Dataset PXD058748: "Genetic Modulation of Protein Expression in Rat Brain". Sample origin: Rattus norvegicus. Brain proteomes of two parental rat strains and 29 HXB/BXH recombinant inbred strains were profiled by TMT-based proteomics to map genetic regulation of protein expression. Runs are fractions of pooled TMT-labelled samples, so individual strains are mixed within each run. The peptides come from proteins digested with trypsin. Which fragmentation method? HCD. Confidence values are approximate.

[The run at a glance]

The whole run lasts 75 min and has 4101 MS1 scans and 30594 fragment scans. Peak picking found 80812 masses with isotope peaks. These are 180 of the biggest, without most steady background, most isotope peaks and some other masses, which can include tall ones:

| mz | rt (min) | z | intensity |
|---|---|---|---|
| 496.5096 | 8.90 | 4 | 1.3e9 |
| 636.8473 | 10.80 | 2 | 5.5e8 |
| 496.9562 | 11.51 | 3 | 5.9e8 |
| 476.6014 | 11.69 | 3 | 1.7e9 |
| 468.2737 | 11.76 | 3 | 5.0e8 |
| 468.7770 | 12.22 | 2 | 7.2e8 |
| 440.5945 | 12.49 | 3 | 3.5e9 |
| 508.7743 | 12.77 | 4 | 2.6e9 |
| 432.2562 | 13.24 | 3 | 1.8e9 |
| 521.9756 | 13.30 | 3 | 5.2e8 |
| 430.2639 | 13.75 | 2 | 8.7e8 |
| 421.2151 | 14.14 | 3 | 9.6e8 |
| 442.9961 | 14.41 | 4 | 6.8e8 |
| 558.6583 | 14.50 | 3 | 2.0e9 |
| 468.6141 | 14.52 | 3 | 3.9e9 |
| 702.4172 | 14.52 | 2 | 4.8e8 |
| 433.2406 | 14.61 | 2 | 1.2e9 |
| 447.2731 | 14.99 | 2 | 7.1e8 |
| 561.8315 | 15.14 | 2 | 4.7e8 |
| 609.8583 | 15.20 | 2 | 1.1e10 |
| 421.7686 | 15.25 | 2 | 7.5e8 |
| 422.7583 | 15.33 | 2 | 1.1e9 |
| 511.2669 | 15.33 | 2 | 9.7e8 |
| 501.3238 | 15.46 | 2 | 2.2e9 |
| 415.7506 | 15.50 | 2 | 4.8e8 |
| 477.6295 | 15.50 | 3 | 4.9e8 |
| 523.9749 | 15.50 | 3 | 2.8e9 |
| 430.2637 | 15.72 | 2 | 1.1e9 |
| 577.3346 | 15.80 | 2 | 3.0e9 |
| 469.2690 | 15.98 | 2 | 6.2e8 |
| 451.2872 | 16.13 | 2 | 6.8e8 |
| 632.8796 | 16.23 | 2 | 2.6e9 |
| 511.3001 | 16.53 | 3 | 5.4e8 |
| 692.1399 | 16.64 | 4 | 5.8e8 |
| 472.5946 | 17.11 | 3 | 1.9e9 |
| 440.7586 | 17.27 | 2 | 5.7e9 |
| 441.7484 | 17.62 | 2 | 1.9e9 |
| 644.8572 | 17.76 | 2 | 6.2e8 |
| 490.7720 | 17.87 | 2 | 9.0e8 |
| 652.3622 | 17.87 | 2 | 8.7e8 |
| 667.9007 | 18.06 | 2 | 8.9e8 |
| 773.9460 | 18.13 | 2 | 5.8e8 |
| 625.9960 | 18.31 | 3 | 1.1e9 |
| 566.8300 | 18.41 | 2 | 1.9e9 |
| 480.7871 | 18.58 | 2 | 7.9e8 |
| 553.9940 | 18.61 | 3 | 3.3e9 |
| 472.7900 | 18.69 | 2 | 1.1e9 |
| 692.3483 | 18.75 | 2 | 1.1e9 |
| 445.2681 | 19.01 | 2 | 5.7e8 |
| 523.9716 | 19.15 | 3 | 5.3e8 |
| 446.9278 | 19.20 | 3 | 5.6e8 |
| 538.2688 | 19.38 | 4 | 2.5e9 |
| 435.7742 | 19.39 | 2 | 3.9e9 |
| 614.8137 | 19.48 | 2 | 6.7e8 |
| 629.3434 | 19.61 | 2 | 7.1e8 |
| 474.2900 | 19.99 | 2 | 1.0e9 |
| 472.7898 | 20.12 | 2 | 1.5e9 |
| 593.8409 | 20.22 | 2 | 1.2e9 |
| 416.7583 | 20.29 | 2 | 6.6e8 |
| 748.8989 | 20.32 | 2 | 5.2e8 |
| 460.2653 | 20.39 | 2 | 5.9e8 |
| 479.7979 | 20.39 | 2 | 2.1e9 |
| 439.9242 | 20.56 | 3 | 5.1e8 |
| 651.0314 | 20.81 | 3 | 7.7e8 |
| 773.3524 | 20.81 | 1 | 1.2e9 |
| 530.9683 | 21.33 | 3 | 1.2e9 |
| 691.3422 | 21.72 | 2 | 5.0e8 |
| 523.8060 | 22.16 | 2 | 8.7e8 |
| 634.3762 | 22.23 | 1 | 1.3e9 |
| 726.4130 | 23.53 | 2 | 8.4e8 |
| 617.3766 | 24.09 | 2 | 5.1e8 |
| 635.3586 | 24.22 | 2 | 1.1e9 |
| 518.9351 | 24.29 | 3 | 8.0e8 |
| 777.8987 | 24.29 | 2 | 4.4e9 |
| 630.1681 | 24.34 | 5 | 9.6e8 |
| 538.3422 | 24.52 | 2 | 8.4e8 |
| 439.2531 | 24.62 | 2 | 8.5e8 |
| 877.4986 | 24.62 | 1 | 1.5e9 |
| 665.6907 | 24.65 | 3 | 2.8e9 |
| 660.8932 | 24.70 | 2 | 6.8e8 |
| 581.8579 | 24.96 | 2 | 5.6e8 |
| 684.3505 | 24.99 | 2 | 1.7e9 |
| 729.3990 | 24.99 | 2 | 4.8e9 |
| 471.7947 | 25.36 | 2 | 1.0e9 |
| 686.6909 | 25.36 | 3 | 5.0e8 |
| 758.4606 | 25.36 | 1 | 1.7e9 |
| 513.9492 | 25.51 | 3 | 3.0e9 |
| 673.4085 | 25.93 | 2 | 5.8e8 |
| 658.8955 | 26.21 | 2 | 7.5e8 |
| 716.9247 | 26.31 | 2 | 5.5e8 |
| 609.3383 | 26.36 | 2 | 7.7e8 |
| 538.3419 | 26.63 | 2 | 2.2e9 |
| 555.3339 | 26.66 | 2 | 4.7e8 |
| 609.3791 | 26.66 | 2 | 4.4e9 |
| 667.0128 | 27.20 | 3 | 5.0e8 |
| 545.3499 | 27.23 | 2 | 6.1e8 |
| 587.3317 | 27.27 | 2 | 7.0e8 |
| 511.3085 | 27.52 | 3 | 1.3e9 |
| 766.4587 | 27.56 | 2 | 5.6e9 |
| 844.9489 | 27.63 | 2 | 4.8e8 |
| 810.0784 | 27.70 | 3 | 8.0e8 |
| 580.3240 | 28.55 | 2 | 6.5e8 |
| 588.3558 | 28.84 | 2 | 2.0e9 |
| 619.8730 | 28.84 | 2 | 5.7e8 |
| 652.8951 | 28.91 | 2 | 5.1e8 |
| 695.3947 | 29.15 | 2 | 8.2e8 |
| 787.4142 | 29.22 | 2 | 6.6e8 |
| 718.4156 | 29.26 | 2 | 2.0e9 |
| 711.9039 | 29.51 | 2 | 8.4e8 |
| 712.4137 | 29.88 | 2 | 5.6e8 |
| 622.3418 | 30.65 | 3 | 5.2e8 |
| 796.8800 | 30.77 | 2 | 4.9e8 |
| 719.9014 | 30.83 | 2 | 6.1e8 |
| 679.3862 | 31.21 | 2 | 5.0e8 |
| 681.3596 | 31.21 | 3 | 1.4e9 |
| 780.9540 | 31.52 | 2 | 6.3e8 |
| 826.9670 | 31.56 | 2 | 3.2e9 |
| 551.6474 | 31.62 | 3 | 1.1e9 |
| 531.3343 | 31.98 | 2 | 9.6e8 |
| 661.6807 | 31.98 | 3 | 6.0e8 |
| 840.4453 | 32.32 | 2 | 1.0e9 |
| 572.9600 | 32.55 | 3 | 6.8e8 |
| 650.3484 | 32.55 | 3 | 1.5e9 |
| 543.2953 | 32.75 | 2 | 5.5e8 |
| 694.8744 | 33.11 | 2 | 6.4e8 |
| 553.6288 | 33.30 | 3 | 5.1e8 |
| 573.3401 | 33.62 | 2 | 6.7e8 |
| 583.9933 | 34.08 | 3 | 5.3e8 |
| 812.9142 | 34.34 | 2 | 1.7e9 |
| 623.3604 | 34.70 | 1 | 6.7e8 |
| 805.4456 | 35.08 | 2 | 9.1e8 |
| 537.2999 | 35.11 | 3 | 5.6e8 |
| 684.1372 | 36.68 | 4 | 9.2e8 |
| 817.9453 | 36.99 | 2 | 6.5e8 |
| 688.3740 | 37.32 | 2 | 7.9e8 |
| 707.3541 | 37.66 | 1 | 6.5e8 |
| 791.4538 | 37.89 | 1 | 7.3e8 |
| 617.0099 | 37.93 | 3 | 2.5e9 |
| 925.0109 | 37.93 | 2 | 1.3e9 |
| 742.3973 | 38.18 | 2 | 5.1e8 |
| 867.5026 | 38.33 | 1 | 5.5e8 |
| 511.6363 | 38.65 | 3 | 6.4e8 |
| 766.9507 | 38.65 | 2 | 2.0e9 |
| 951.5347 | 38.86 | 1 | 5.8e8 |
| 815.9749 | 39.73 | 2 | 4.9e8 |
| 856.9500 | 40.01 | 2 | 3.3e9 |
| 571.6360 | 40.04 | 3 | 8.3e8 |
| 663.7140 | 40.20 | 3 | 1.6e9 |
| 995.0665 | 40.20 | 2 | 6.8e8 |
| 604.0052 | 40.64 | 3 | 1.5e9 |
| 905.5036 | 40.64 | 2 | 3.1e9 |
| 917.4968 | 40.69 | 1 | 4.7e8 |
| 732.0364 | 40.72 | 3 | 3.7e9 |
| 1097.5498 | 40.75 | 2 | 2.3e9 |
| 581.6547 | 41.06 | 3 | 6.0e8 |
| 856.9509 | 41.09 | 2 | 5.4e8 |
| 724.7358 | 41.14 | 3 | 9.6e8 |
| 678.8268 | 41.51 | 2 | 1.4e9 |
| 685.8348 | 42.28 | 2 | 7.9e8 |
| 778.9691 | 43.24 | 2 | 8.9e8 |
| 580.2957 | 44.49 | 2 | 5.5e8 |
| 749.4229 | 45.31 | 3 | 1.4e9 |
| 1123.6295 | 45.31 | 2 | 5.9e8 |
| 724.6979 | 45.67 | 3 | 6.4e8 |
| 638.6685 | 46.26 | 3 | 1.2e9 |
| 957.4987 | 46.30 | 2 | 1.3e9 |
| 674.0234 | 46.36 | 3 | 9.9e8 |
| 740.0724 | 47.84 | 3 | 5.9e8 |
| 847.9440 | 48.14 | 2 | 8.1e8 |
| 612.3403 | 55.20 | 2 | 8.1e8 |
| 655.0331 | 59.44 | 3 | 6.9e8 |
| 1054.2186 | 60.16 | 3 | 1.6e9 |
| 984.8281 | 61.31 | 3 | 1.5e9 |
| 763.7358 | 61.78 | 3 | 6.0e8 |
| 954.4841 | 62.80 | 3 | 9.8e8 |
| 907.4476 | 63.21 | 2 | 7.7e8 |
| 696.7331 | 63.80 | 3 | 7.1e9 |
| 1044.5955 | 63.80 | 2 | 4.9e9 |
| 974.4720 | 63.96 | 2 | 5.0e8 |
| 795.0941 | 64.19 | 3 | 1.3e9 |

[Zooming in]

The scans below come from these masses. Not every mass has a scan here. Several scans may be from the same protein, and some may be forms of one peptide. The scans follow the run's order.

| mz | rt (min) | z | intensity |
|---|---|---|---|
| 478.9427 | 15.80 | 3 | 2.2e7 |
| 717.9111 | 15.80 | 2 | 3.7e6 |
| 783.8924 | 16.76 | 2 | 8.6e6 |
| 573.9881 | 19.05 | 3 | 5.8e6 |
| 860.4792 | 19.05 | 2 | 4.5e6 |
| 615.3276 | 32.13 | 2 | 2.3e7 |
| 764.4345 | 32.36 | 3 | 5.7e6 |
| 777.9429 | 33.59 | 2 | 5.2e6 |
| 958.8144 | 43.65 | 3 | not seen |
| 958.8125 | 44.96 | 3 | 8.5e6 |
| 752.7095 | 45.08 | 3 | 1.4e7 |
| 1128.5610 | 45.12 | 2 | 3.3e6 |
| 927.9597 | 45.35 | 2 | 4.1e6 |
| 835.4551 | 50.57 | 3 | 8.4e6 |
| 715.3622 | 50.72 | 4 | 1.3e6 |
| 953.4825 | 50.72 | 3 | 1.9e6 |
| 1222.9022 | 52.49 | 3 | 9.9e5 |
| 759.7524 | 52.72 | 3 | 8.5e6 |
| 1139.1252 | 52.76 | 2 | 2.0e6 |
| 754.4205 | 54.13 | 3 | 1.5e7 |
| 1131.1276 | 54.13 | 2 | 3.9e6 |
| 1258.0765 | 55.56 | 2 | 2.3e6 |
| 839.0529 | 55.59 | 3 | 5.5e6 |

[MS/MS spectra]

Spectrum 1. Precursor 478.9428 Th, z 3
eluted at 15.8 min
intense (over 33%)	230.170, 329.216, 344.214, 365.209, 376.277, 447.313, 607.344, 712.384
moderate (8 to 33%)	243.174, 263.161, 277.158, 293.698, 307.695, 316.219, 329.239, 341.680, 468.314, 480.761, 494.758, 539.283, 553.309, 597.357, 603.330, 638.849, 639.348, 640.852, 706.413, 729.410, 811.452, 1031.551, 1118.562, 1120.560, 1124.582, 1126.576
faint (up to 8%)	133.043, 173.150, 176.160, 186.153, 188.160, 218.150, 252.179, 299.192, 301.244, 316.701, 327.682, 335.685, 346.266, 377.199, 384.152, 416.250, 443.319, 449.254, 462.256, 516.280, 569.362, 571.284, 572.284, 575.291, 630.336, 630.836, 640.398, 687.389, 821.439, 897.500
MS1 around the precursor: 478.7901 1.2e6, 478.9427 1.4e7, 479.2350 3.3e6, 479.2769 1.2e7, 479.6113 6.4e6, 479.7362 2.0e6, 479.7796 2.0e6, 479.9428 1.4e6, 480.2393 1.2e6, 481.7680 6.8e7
Likeliest peptide: [TMT6plex]-VREDVC[Carbamidomethyl]AK[TMT6plex] - 99%
Matched peaks: 365.209 is b4^2+, 230.170 is whole tag, 712.384 is b4-NH3, 447.313 is y2, 607.344 is y3, 376.277 is y1, 706.413 is y4, 729.410 is b4, 468.314 is b2-NH3, 597.357 is b3-NH3, 243.174 is b2^2+, 329.239 is b1, 307.695 is b3^2+, 494.758 is b6^2+, 811.452 is b5-NH3, 133.043 is C(cam) immonium, 301.244 is a1, 821.439 is y5

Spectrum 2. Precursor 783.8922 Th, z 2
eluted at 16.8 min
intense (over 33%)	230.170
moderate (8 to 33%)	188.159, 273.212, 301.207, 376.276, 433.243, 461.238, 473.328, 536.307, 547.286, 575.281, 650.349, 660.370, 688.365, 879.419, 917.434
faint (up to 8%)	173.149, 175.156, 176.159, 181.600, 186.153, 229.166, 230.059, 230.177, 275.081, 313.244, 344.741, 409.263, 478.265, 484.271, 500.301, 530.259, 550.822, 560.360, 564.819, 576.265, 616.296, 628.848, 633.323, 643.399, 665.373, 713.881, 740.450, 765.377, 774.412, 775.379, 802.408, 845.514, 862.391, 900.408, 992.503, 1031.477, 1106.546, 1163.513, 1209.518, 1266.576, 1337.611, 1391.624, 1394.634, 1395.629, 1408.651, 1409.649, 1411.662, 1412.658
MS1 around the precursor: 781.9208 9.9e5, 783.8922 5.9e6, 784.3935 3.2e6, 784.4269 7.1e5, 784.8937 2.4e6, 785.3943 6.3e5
Likeliest peptide: [TMT6plex]-AC[Carbamidomethyl]NLNDNC[Carbamidomethyl]K[TMT6plex] - 99%
Matched peaks: 230.170 is whole tag, 575.281 is b3, 650.349 is y3, 301.207 is b1, 917.434 is b6, 273.212 is a1, 461.238 is b2, 376.276 is y1, 547.286 is a3, 660.370 is a4, 433.243 is a2, 688.365 is b4, 536.307 is y2, 879.419 is y5, 802.408 is b5, 765.377 is y4, 275.081 is internal C[Carbamidomethyl]N, 775.379 is p-NH3^2+, 1031.477 is b7, 992.503 is y6, 1266.576 is y8, 633.323 is y3-NH3, 862.391 is y5-NH3, 900.408 is b6-NH3, 774.412 is a5, 1106.546 is y7

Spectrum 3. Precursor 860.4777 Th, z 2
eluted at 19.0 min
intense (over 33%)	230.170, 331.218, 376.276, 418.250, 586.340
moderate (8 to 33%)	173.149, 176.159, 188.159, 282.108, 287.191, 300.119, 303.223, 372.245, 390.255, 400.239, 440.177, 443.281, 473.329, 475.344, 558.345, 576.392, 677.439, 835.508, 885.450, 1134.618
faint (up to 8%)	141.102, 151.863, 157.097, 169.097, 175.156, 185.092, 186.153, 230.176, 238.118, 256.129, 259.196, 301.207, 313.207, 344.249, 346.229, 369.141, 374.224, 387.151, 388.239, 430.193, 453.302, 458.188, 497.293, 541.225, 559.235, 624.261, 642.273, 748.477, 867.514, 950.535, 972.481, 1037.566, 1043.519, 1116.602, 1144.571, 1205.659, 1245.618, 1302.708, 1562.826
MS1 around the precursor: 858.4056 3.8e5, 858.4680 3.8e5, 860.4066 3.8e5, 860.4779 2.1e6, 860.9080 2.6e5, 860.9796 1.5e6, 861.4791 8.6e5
Likeliest peptide: [TMT6plex]-TSPAPSDSATTVK[TMT6plex] - 99%
Matched peaks: 230.170 is whole tag, 376.276 is y1, 418.250 is b2, 331.218 is b1, 586.340 is b4, 558.345 is a4, 390.255 is a2, 475.344 is y2, 885.450 is b7, 1134.618 is y9, 303.223 is a1, 300.119 is internal PSD, 576.392 is y3, 835.508 is y6, 677.439 is y4, 400.239 is b2-H2O, 282.108 is internal PSD-H2O, 185.092 is internal SP, 458.188 is internal PSDSA, 1302.708 is y11, 387.151 is internal PSDS, 748.477 is y5, 1037.566 is y8, 157.097 is internal SP-CO, 972.481 is b8, 950.535 is y7, 1144.571 is b10, 497.293 is b3-H2O, 256.129 is internal SPA, 1043.519 is b9, 1205.659 is y10, 169.097 is internal PA, 559.235 is internal PSDSAT, 238.118 is internal SPA-H2O, 1245.618 is b11, 1116.602 is y9-H2O, 141.102 is internal PA-CO

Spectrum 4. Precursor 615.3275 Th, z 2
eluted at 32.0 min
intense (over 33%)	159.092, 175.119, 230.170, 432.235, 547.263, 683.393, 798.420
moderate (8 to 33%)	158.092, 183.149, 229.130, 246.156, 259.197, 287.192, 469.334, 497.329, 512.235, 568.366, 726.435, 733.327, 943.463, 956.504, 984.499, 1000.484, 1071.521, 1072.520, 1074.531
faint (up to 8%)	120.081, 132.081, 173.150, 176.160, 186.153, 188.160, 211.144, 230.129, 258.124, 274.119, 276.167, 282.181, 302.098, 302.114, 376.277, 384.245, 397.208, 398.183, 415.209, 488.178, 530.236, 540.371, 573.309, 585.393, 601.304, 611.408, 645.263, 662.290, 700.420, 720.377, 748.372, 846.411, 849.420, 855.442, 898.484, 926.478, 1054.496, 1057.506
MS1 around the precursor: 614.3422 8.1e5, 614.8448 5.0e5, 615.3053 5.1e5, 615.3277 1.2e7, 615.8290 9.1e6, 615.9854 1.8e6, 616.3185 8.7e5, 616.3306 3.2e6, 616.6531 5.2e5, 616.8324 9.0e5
Likeliest peptide: [TMT6plex]-GPLADDWAR - 99%
Matched peaks: 432.235 is y3, 798.420 is b6, 175.119 is y1, 547.263 is y4, 159.092 is W immonium, 230.170 is whole tag, 683.393 is b5, 497.329 is b3, 287.192 is b1, 943.463 is y8, 568.366 is b4, 469.334 is a3, 158.092 is y1-NH3, 229.130 is y2-NH3, 984.499 is b7, 259.197 is a1, 512.235 is internal PLADD, 733.327 is y6, 956.504 is a7, 183.149 is internal PL-CO, 246.156 is y2, 415.209 is y3-NH3, 540.371 is a4, 662.290 is y5, 274.119 is internal DW-CO, 397.208 is internal PLAD, 846.411 is y7, 211.144 is internal PL, 302.114 is internal DW, 258.124 is internal WA, 530.236 is y4-NH3, 282.181 is internal PLA, 384.245 is b2, 230.129 is internal WA-CO, 302.098 is internal ADD, 645.263 is y5-NH3, 488.178 is internal ADDW

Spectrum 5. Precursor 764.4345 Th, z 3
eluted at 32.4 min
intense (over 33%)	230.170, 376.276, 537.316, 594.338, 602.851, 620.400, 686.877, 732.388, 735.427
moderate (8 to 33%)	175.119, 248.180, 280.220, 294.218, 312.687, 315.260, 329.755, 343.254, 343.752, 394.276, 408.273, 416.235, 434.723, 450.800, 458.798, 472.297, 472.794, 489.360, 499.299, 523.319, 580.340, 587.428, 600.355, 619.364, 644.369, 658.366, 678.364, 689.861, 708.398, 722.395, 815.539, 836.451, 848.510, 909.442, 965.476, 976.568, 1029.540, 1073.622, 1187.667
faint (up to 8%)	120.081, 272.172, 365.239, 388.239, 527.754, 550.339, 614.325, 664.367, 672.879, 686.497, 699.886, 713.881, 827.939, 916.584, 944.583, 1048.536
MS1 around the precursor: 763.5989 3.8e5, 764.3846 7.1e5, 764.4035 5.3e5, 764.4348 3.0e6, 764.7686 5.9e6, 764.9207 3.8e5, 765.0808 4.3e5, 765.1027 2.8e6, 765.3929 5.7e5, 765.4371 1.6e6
Likeliest peptide: [TMT6plex]-K[TMT6plex]VEEENQGAIDMIK[TMT6plex] - 99%
Matched peaks: 230.170 is whole tag, 376.276 is y1, 686.877 is b8^2+, 594.338 is b6^2+, 735.427 is y4, 620.400 is y3, 537.316 is b5^2+, 658.366 is b7^2+, 472.794 is b4^2+, 489.360 is y2, 408.273 is b3^2+, 678.364 is b8-NH3^2+, 848.510 is y5, 587.428 is b1, 976.568 is y7, 294.218 is b1^2+, 722.395 is b9^2+, 343.752 is b2^2+, 1187.667 is b6, 836.451 is b11^2+, 1073.622 is b5, 815.539 is b3, 827.939 is b11-NH3^2+, 944.583 is b4, 686.497 is b2, 713.881 is b9-NH3^2+, 916.584 is a4

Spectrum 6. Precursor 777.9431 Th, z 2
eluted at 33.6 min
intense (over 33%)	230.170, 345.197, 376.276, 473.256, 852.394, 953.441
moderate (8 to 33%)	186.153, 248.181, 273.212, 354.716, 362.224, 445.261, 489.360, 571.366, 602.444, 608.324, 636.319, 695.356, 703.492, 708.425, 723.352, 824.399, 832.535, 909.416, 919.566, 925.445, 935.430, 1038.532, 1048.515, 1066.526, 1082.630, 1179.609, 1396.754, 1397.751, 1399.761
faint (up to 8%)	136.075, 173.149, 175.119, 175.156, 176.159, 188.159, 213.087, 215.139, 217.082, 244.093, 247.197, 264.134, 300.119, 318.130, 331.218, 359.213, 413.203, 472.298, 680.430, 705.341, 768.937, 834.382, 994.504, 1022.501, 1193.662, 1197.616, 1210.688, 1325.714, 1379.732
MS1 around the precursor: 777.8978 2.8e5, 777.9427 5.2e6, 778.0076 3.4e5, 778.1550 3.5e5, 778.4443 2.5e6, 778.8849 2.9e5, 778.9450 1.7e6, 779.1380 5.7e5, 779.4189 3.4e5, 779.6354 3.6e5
Likeliest peptide: [TMT6plex]-DQYSETLLK[TMT6plex] - 99%
Matched peaks: 230.170 is whole tag, 345.197 is b1, 376.276 is y1, 473.256 is b2, 852.394 is b5, 953.441 is b6, 489.360 is y2, 1066.526 is b7, 636.319 is b3, 445.261 is a2, 608.324 is a3, 723.352 is b4, 824.399 is a5, 935.430 is b6-H2O, 703.492 is y4, 602.444 is y3, 1179.609 is b8, 919.566 is y6, 925.445 is a6, 1048.515 is b7-H2O, 1038.532 is a7, 1082.630 is y7, 832.535 is y5, 695.356 is a4, 1193.662 is y8-NH3, 705.341 is b4-H2O, 1210.688 is y8, 136.075 is Y immonium, 300.119 is internal SET-H2O, 834.382 is b5-H2O, 768.937 is p-H2O^2+, 217.082 is internal SE, 318.130 is internal SET, 215.139 is internal TL

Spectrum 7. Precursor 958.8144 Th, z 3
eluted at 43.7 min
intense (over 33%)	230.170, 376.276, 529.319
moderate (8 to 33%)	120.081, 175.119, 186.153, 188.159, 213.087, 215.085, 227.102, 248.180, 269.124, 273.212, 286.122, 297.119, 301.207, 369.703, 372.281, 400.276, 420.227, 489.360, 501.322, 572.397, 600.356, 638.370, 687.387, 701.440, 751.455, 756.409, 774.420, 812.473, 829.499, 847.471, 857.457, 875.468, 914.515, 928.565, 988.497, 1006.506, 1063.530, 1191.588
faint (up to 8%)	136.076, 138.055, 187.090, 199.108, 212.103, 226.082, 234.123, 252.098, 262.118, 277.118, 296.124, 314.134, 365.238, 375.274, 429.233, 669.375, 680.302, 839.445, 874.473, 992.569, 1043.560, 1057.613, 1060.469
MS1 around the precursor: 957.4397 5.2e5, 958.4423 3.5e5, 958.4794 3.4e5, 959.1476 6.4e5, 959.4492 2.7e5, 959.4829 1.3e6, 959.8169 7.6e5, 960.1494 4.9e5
Likeliest peptide: [TMT6plex]-AVEASSTMGQTAENFEVQEM[Oxidation]LK[TMT6plex] - 99%
Matched peaks: 230.170 is whole tag, 376.276 is y1, 529.319 is b3, 687.387 is b5, 600.356 is b4, 857.457 is b7-H2O, 875.468 is b7, 301.207 is b1, 756.409 is b6-H2O, 774.420 is b6, 400.276 is b2, 701.440 is y4-CH4SO, 120.081 is F immonium, 489.360 is y2, 829.499 is y5-CH4SO, 572.397 is y3-CH4SO, 1006.506 is b8, 273.212 is a1, 1063.530 is b9, 1191.588 is b10, 928.565 is y6-CH4SO, 372.281 is a2, 988.497 is b8-H2O, 847.471 is a7, 501.322 is a3, 1057.613 is y7-CH4SO, 669.375 is b5-H2O, 277.118 is internal FE, 262.118 is internal NF, 234.123 is internal NF-CO, 992.569 is y6

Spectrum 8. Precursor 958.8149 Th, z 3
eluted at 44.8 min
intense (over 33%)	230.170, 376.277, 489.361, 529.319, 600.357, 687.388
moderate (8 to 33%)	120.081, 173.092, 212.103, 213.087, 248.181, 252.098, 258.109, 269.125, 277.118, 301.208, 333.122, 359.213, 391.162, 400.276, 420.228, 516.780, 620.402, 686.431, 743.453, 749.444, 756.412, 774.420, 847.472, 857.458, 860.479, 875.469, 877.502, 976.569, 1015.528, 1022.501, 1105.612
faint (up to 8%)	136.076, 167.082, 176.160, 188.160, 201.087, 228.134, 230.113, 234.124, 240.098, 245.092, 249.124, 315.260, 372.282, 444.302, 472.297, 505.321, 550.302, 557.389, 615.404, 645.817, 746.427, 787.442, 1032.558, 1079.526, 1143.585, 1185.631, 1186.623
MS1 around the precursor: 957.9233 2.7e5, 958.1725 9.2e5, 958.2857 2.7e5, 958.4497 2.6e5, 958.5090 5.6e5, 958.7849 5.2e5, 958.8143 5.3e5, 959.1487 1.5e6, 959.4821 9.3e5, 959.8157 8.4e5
The same precursor as scan 7. A modification may sit on another residue here, which would move the fragments between the two sites. The peaks in common include scan 7's b2, b3, b4, b5, b6, b7, y1 and y2.
Likeliest peptide: [TMT6plex]-AVEASSTM[Oxidation]GQTAENFEVQEMLK[TMT6plex] - 99%
Matched peaks: 230.170 is whole tag, 376.277 is y1, 529.319 is b3, 600.357 is b4, 687.388 is b5, 489.361 is y2, 620.402 is y3, 774.420 is b6, 301.208 is b1, 749.444 is y4, 400.276 is b2, 857.458 is b7-H2O, 120.081 is F immonium, 877.502 is y5, 875.469 is b7, 756.412 is b6-H2O, 1015.528 is b9-CH4SO, 1105.612 is y7, 391.162 is internal ENF, 258.109 is internal QE, 976.569 is y6, 277.118 is internal FE, 1022.501 is b8, 860.479 is y5-NH3, 333.122 is internal M[Oxidation]GQ, 847.472 is a7, 212.103 is internal QT-H2O, 173.092 is internal TA, 240.098 is internal QE-H2O, 230.113 is internal QT, 372.282 is a2, 1079.526 is b9, 1143.585 is b10-CH4SO, 228.134 is internal VQ, 249.124 is internal FE-CO, 746.427 is a6, 201.087 is internal EA

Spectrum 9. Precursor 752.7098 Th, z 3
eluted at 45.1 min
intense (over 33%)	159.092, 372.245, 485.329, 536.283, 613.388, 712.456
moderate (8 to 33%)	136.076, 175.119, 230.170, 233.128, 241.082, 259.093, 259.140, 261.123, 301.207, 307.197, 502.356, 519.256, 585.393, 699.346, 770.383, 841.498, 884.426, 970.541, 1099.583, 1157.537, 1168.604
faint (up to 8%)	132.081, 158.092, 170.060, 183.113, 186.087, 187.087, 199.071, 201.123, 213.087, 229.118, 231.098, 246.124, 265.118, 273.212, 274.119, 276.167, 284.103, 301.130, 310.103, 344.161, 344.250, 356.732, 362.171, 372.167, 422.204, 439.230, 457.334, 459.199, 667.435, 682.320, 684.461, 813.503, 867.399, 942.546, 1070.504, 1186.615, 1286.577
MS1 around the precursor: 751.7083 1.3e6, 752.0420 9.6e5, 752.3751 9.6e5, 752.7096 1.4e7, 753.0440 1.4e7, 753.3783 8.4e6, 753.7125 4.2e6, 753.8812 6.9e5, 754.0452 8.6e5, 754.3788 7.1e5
Likeliest peptide: [TMT6plex]-AALQVEEESWNAYPYTR - 99%
Matched peaks: 613.388 is b4, 536.283 is y4, 485.329 is b3, 159.092 is W immonium, 372.245 is b2, 712.456 is b5, 841.498 is b6, 884.426 is y7, 519.256 is y4-NH3, 699.346 is y5, 770.383 is y6, 175.119 is y1, 970.541 is b7, 233.128 is internal YP-CO, 301.207 is b1, 241.082 is internal EE-H2O, 585.393 is a4, 230.170 is whole tag, 259.093 is internal EE, 1157.537 is y9, 261.123 is internal YP, 1168.604 is b9-H2O, 1099.583 is b8, 136.076 is Y immonium, 259.140 is y2-NH3, 1070.504 is y8, 1186.615 is b9, 457.334 is a3, 344.250 is a2, 246.124 is internal SW-CO, 684.461 is a5, 158.092 is y1-NH3, 229.118 is internal VE, 362.171 is internal PYT, 301.130 is internal WN, 274.119 is internal SW, 276.167 is y2, 422.204 is y3-NH3, 273.212 is a1, 867.399 is y7-NH3, 682.320 is y5-NH3, 813.503 is a6, 439.230 is y3, 231.098 is internal EE-CO, 372.167 is internal WNA, 265.118 is internal YT, 186.087 is internal NA, 942.546 is a7, 1286.577 is y10, 201.123 is internal VE-CO, 459.199 is internal SWNA, 344.161 is internal PYT-H2O

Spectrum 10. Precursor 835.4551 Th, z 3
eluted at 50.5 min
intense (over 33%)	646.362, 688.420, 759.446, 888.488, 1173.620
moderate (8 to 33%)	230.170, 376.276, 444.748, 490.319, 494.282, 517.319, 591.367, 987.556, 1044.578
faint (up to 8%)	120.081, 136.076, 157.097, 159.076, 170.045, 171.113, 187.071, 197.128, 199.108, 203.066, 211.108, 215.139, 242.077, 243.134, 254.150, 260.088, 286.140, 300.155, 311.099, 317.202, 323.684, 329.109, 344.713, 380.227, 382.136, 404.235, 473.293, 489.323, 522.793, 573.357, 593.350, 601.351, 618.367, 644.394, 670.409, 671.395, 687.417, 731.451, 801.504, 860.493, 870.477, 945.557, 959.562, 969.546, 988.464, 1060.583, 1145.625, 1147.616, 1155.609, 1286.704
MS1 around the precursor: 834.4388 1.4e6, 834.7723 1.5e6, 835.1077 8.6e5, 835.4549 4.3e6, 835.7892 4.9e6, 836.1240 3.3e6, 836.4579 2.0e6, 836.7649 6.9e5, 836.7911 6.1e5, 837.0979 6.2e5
Likeliest peptide: [TMT6plex]-SSLELEVGEIASDGSIPTNK[TMT6plex] - 99%
Matched peaks: 688.420 is y4, 888.488 is b6, 646.362 is b4, 1173.620 is b9, 759.446 is b5, 230.170 is whole tag, 987.556 is b7, 490.319 is y2, 591.367 is y3, 1044.578 is b8, 376.276 is y1, 517.319 is b3, 187.071 is internal GE, 860.493 is a6, 344.713 is y4^2+, 286.140 is internal EVG, 945.557 is y7, 404.235 is b2, 618.367 is a4, 801.504 is y5, 1145.625 is a9, 243.134 is internal LE, 670.409 is y4-H2O, 1286.704 is b10, 489.323 is a3, 300.155 is internal GEI, 731.451 is a5, 260.088 is internal SDG, 242.077 is internal SDG-H2O, 317.202 is b1, 1147.616 is y9, 671.395 is y4-NH3, 171.113 is internal PT-CO, 959.562 is a7, 1155.609 is b9-H2O, 870.477 is b6-H2O, 215.139 is internal LE-CO, 159.076 is internal AS, 157.097 is internal VG, 473.293 is y2-NH3, 203.066 is internal SD, 1060.583 is y8, 969.546 is b7-H2O, 199.108 is internal PT, 573.357 is y3-H2O

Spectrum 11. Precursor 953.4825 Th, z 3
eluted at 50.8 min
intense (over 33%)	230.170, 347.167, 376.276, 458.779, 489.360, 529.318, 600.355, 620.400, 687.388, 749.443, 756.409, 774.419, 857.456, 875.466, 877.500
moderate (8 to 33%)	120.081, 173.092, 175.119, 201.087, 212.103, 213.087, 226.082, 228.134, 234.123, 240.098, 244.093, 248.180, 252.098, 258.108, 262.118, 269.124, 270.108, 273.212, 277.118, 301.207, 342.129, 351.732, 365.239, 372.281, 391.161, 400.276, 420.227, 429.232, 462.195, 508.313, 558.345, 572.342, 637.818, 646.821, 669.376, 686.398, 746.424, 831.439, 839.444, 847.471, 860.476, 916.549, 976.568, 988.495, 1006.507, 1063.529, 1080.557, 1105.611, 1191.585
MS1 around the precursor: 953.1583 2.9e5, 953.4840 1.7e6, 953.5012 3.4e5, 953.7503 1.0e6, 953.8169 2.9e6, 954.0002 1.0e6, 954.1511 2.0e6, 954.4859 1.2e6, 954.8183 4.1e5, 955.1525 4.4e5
Relative to scan 7, this peptide measures about 16.00 Da lighter. Shared peaks include scan 7's b5, b6, b7, b8, b9, b10, y1 and y2. Moved by the same mass: scan 7's y6 to 976.568.
Likeliest peptide: [TMT6plex]-AVEASSTMGQTAENFEVQEMLK[TMT6plex] - 99%
Matched peaks: 376.276 is y1, 230.170 is whole tag, 529.318 is b3, 857.456 is b7-H2O, 875.466 is b7, 600.355 is b4, 489.360 is y2, 687.388 is b5, 620.400 is y3, 749.443 is y4, 774.419 is b6, 877.500 is y5, 756.409 is b6-H2O, 1006.507 is b8, 400.276 is b2, 1063.529 is b9, 301.207 is b1, 120.081 is F immonium, 976.568 is y6, 988.495 is b8-H2O, 1191.585 is b10, 860.476 is y5-NH3, 391.161 is internal ENF, 462.195 is internal AENF, 244.093 is internal EN, 258.108 is internal QE, 1105.611 is y7, 669.376 is b5-H2O, 847.471 is a7, 277.118 is internal FE, 262.118 is internal NF, 234.123 is internal NF-CO, 226.082 is internal EN-H2O, 746.424 is a6, 201.087 is internal EA, 228.134 is internal VQ, 173.092 is internal TA, 240.098 is internal QE-H2O, 372.281 is a2, 273.212 is a1

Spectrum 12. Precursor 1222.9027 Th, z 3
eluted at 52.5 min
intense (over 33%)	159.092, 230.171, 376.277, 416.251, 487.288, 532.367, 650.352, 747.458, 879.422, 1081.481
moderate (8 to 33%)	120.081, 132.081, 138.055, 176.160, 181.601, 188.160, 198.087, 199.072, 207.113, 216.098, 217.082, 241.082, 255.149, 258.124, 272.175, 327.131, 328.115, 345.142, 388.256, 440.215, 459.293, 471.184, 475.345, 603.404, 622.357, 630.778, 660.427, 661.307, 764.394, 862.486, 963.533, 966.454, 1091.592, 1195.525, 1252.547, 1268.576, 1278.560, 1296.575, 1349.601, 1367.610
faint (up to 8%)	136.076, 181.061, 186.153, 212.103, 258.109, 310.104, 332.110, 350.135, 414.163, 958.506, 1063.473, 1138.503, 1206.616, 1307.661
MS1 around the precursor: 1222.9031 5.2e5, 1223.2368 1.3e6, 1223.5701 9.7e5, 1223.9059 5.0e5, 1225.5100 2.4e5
Likeliest peptide: [TMT6plex]-WAYNDSDGGTAWLSQESFDTDQTDSGAGVK[TMT6plex] - 99%
Matched peaks: 230.171 is whole tag, 376.277 is y1, 159.092 is W immonium, 487.288 is b2, 532.367 is y3, 879.422 is b5, 416.251 is b1, 650.352 is b3, 747.458 is y6, 1081.481 is b7, 660.427 is y5, 764.394 is b4, 862.486 is y7, 966.454 is b6, 963.533 is y8, 1367.610 is b11, 475.345 is y2, 388.256 is a1, 120.081 is F immonium, 216.098 is internal SQ, 1195.525 is b9, 1278.560 is b10-H2O, 345.142 is internal SQE, 603.404 is y4, 199.072 is internal ES-H2O, 1091.592 is y9, 459.293 is a2, 1296.575 is b10, 217.082 is internal ES, 1268.576 is a10, 327.131 is internal SQE-H2O, 622.357 is a3, 1349.601 is b11-H2O, 258.124 is internal AW, 198.087 is internal SQ-H2O, 350.135 is internal SFD, 1206.616 is y10, 1307.661 is y11, 1138.503 is b8, 258.109 is internal QE, 332.110 is internal DTD, 136.076 is Y immonium, 1063.473 is b7-H2O

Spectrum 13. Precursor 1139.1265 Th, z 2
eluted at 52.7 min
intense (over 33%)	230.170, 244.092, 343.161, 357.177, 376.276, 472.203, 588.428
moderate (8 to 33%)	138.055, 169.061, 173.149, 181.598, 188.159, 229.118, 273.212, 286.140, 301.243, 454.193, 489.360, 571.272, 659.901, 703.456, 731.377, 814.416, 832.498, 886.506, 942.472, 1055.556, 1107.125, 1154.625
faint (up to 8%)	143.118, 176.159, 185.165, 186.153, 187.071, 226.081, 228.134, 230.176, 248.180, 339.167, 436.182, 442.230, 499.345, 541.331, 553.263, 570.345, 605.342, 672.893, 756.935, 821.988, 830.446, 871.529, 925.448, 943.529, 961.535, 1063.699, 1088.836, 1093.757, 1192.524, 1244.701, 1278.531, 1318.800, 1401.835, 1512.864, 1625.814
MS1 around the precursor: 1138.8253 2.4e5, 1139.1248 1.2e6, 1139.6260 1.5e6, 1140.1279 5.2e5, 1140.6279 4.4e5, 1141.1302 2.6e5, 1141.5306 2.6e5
Likeliest peptide: [Acetyl]-SGGLDVLQM[Oxidation]K[TMT6plex]EEDVLK[TMT6plex] - 99%
Matched peaks: 230.170 is whole tag, 343.161 is internal GGLD, 244.092 is b3, 376.276 is y1, 472.203 is b5, 588.428 is y3, 357.177 is b4, 489.360 is y2, 454.193 is b5-H2O, 169.061 is b2-H2O, 286.140 is internal GLD, 571.272 is b6, 731.377 is internal K[TMT6plex]EED, 832.498 is y5, 703.456 is y4, 1107.125 is p-CH4SO^2+, 229.118 is internal LD, 1401.835 is y8-CH4SO, 187.071 is b2, 1625.814 is b13-CH4SO, 961.535 is y6, 228.134 is internal GGL, 1318.800 is y7, 339.167 is b4-H2O, 553.263 is b6-H2O, 226.081 is b3-H2O, 943.529 is y6-H2O

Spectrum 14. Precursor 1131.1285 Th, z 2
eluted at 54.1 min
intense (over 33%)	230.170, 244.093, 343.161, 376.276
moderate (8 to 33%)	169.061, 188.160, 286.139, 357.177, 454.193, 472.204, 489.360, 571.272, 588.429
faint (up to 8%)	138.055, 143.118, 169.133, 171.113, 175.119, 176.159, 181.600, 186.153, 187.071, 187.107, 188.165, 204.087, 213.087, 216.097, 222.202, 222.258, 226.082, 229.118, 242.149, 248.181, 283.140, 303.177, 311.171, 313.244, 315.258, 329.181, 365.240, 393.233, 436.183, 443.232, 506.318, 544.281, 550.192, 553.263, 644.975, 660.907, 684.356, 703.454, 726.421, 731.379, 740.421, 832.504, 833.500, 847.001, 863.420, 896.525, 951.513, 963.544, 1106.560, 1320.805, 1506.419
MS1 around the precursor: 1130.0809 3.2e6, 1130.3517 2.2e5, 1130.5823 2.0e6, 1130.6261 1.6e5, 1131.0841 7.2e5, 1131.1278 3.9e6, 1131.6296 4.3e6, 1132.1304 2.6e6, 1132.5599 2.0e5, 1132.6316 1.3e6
Relative to scan 13, the neutral mass is about 16.00 Da lighter. Shared peaks include scan 13's b4, b5, b6, y1, y2, y3, y4 and y5.
Likeliest peptide: [Acetyl]-SGGLDVLQMK[TMT6plex]EEDVLK[TMT6plex] - 99%
Matched peaks: 230.170 is whole tag, 376.276 is y1, 343.161 is internal GGLD, 244.093 is b3, 357.177 is b4, 472.204 is b5, 489.360 is y2, 286.139 is internal GLD, 588.429 is y3, 454.193 is b5-H2O, 169.061 is b2-H2O, 571.272 is b6, 187.071 is b2, 226.082 is b3-H2O, 731.379 is internal K[TMT6plex]EED, 684.356 is b7, 216.097 is a3, 329.181 is a4, 703.454 is y4, 832.504 is y5, 553.263 is b6-H2O

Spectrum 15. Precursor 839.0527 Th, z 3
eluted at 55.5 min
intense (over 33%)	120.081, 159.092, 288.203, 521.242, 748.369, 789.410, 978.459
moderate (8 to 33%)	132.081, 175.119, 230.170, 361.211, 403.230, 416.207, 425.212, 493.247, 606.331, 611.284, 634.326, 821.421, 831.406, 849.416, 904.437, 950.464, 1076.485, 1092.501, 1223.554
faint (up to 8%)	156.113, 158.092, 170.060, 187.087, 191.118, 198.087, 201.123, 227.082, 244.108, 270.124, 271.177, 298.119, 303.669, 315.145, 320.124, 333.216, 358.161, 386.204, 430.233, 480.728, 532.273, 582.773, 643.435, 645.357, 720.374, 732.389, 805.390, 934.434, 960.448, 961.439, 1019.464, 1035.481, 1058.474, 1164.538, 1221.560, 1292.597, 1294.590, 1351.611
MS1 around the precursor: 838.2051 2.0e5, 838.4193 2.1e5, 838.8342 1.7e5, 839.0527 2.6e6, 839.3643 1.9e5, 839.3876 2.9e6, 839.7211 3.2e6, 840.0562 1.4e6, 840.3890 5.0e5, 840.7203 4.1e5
Likeliest peptide: [TMT6plex]-MC[Carbamidomethyl]INTEWGAFGDDGSLEDIR - 99%
Matched peaks: 288.203 is y2, 159.092 is W immonium, 978.459 is b6, 521.242 is b2, 748.369 is b4, 120.081 is F immonium, 789.410 is y7, 1076.485 is y10, 175.119 is y1, 634.326 is b3, 849.416 is b5, 361.211 is b1, 950.464 is a6, 904.437 is y8, 606.331 is a3, 230.170 is whole tag, 831.406 is b5-H2O, 1223.554 is y11, 821.421 is a5, 493.247 is a2, 403.230 is y3, 244.108 is internal WG, 960.448 is b6-H2O, 1019.464 is y9, 1221.560 is b8, 271.177 is y2-NH3, 1351.611 is y13, 333.216 is a1, 645.357 is y5, 158.092 is y1-NH3, 720.374 is a4, 961.439 is b6-NH3, 532.273 is y4, 201.123 is internal SL, 315.145 is internal WGA, 358.161 is internal LED, 732.389 is y6, 320.124 is internal FGD, 1164.538 is b7, 1058.474 is y10-H2O, 1294.590 is y12, 386.204 is y3-NH3, 1292.597 is b9

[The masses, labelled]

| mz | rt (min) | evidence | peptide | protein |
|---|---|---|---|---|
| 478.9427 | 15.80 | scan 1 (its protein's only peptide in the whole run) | [TMT6plex]-VREDVC[Carbamidomethyl]AK[TMT6plex] | Mtmr1 (rests on one peptide) |
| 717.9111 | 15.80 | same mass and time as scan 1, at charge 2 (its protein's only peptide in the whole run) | [TMT6plex]-VREDVC[Carbamidomethyl]AK[TMT6plex] | Mtmr1 (rests on one peptide) |
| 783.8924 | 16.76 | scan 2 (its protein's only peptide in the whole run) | [TMT6plex]-AC[Carbamidomethyl]NLNDNC[Carbamidomethyl]K[TMT6plex] | Gfra2 (rests on one peptide) |
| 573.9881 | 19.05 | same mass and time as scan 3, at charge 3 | [TMT6plex]-TSPAPSDSATTVK[TMT6plex] | Specc1 |
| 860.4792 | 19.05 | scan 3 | [TMT6plex]-TSPAPSDSATTVK[TMT6plex] | Specc1 |
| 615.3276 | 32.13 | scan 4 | [TMT6plex]-GPLADDWAR | Pitpnm1 |
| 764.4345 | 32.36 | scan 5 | [TMT6plex]-K[TMT6plex]VEEENQGAIDMIK[TMT6plex] | Specc1 |
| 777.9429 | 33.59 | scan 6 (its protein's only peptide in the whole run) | [TMT6plex]-DQYSETLLK[TMT6plex] | Exoc6b (rests on one peptide) |
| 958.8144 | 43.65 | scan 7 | [TMT6plex]-AVEASSTMGQTAENFEVQEM[Oxidation]LK[TMT6plex] | Specc1 |
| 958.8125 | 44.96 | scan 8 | [TMT6plex]-AVEASSTM[Oxidation]GQTAENFEVQEMLK[TMT6plex] | Specc1 |
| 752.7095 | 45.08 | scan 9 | [TMT6plex]-AALQVEEESWNAYPYTR | Pitpnm1 |
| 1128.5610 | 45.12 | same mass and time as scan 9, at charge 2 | [TMT6plex]-AALQVEEESWNAYPYTR | Pitpnm1 |
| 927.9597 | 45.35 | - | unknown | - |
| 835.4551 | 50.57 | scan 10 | [TMT6plex]-SSLELEVGEIASDGSIPTNK[TMT6plex] | Vps13c |
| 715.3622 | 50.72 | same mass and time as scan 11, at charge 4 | [TMT6plex]-AVEASSTMGQTAENFEVQEMLK[TMT6plex] | Specc1 |
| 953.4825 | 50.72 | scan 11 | [TMT6plex]-AVEASSTMGQTAENFEVQEMLK[TMT6plex] | Specc1 |
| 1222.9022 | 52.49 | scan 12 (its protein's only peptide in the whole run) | [TMT6plex]-WAYNDSDGGTAWLSQESFDTDQTDSGAGVK[TMT6plex] | Dffa (rests on one peptide) |
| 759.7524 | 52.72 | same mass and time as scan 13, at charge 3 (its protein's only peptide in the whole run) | [Acetyl]-SGGLDVLQM[Oxidation]K[TMT6plex]EEDVLK[TMT6plex] | Rpsa (rests on one peptide) |
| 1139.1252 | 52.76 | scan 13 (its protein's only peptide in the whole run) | [Acetyl]-SGGLDVLQM[Oxidation]K[TMT6plex]EEDVLK[TMT6plex] | Rpsa (rests on one peptide) |
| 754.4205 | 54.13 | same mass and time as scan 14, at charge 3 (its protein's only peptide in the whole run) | [Acetyl]-SGGLDVLQMK[TMT6plex]EEDVLK[TMT6plex] | Rpsa (rests on one peptide) |
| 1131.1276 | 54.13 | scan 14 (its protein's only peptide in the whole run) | [Acetyl]-SGGLDVLQMK[TMT6plex]EEDVLK[TMT6plex] | Rpsa (rests on one peptide) |
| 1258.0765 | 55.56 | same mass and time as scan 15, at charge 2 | [TMT6plex]-MC[Carbamidomethyl]INTEWGAFGDDGSLEDIR | Hk1 |
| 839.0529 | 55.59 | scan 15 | [TMT6plex]-MC[Carbamidomethyl]INTEWGAFGDDGSLEDIR | Hk1 |

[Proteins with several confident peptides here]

- Scans 3, 5, 7, 8 and 11: 3 peptides of Sperm antigen with calponin homology and coiled-coil domains 1 (Specc1, A0A0G2K5D7). These scans cover residues 496-509, 564-585 and 800-812 of its 1058 residues.
- Scans 4 and 9: 2 peptides of Membrane-associated phosphatidylinositol transfer protein 1 (Pitpnm1, Q5U2N3). These scans cover residues 80-96 and 170-178 of its 1242 residues.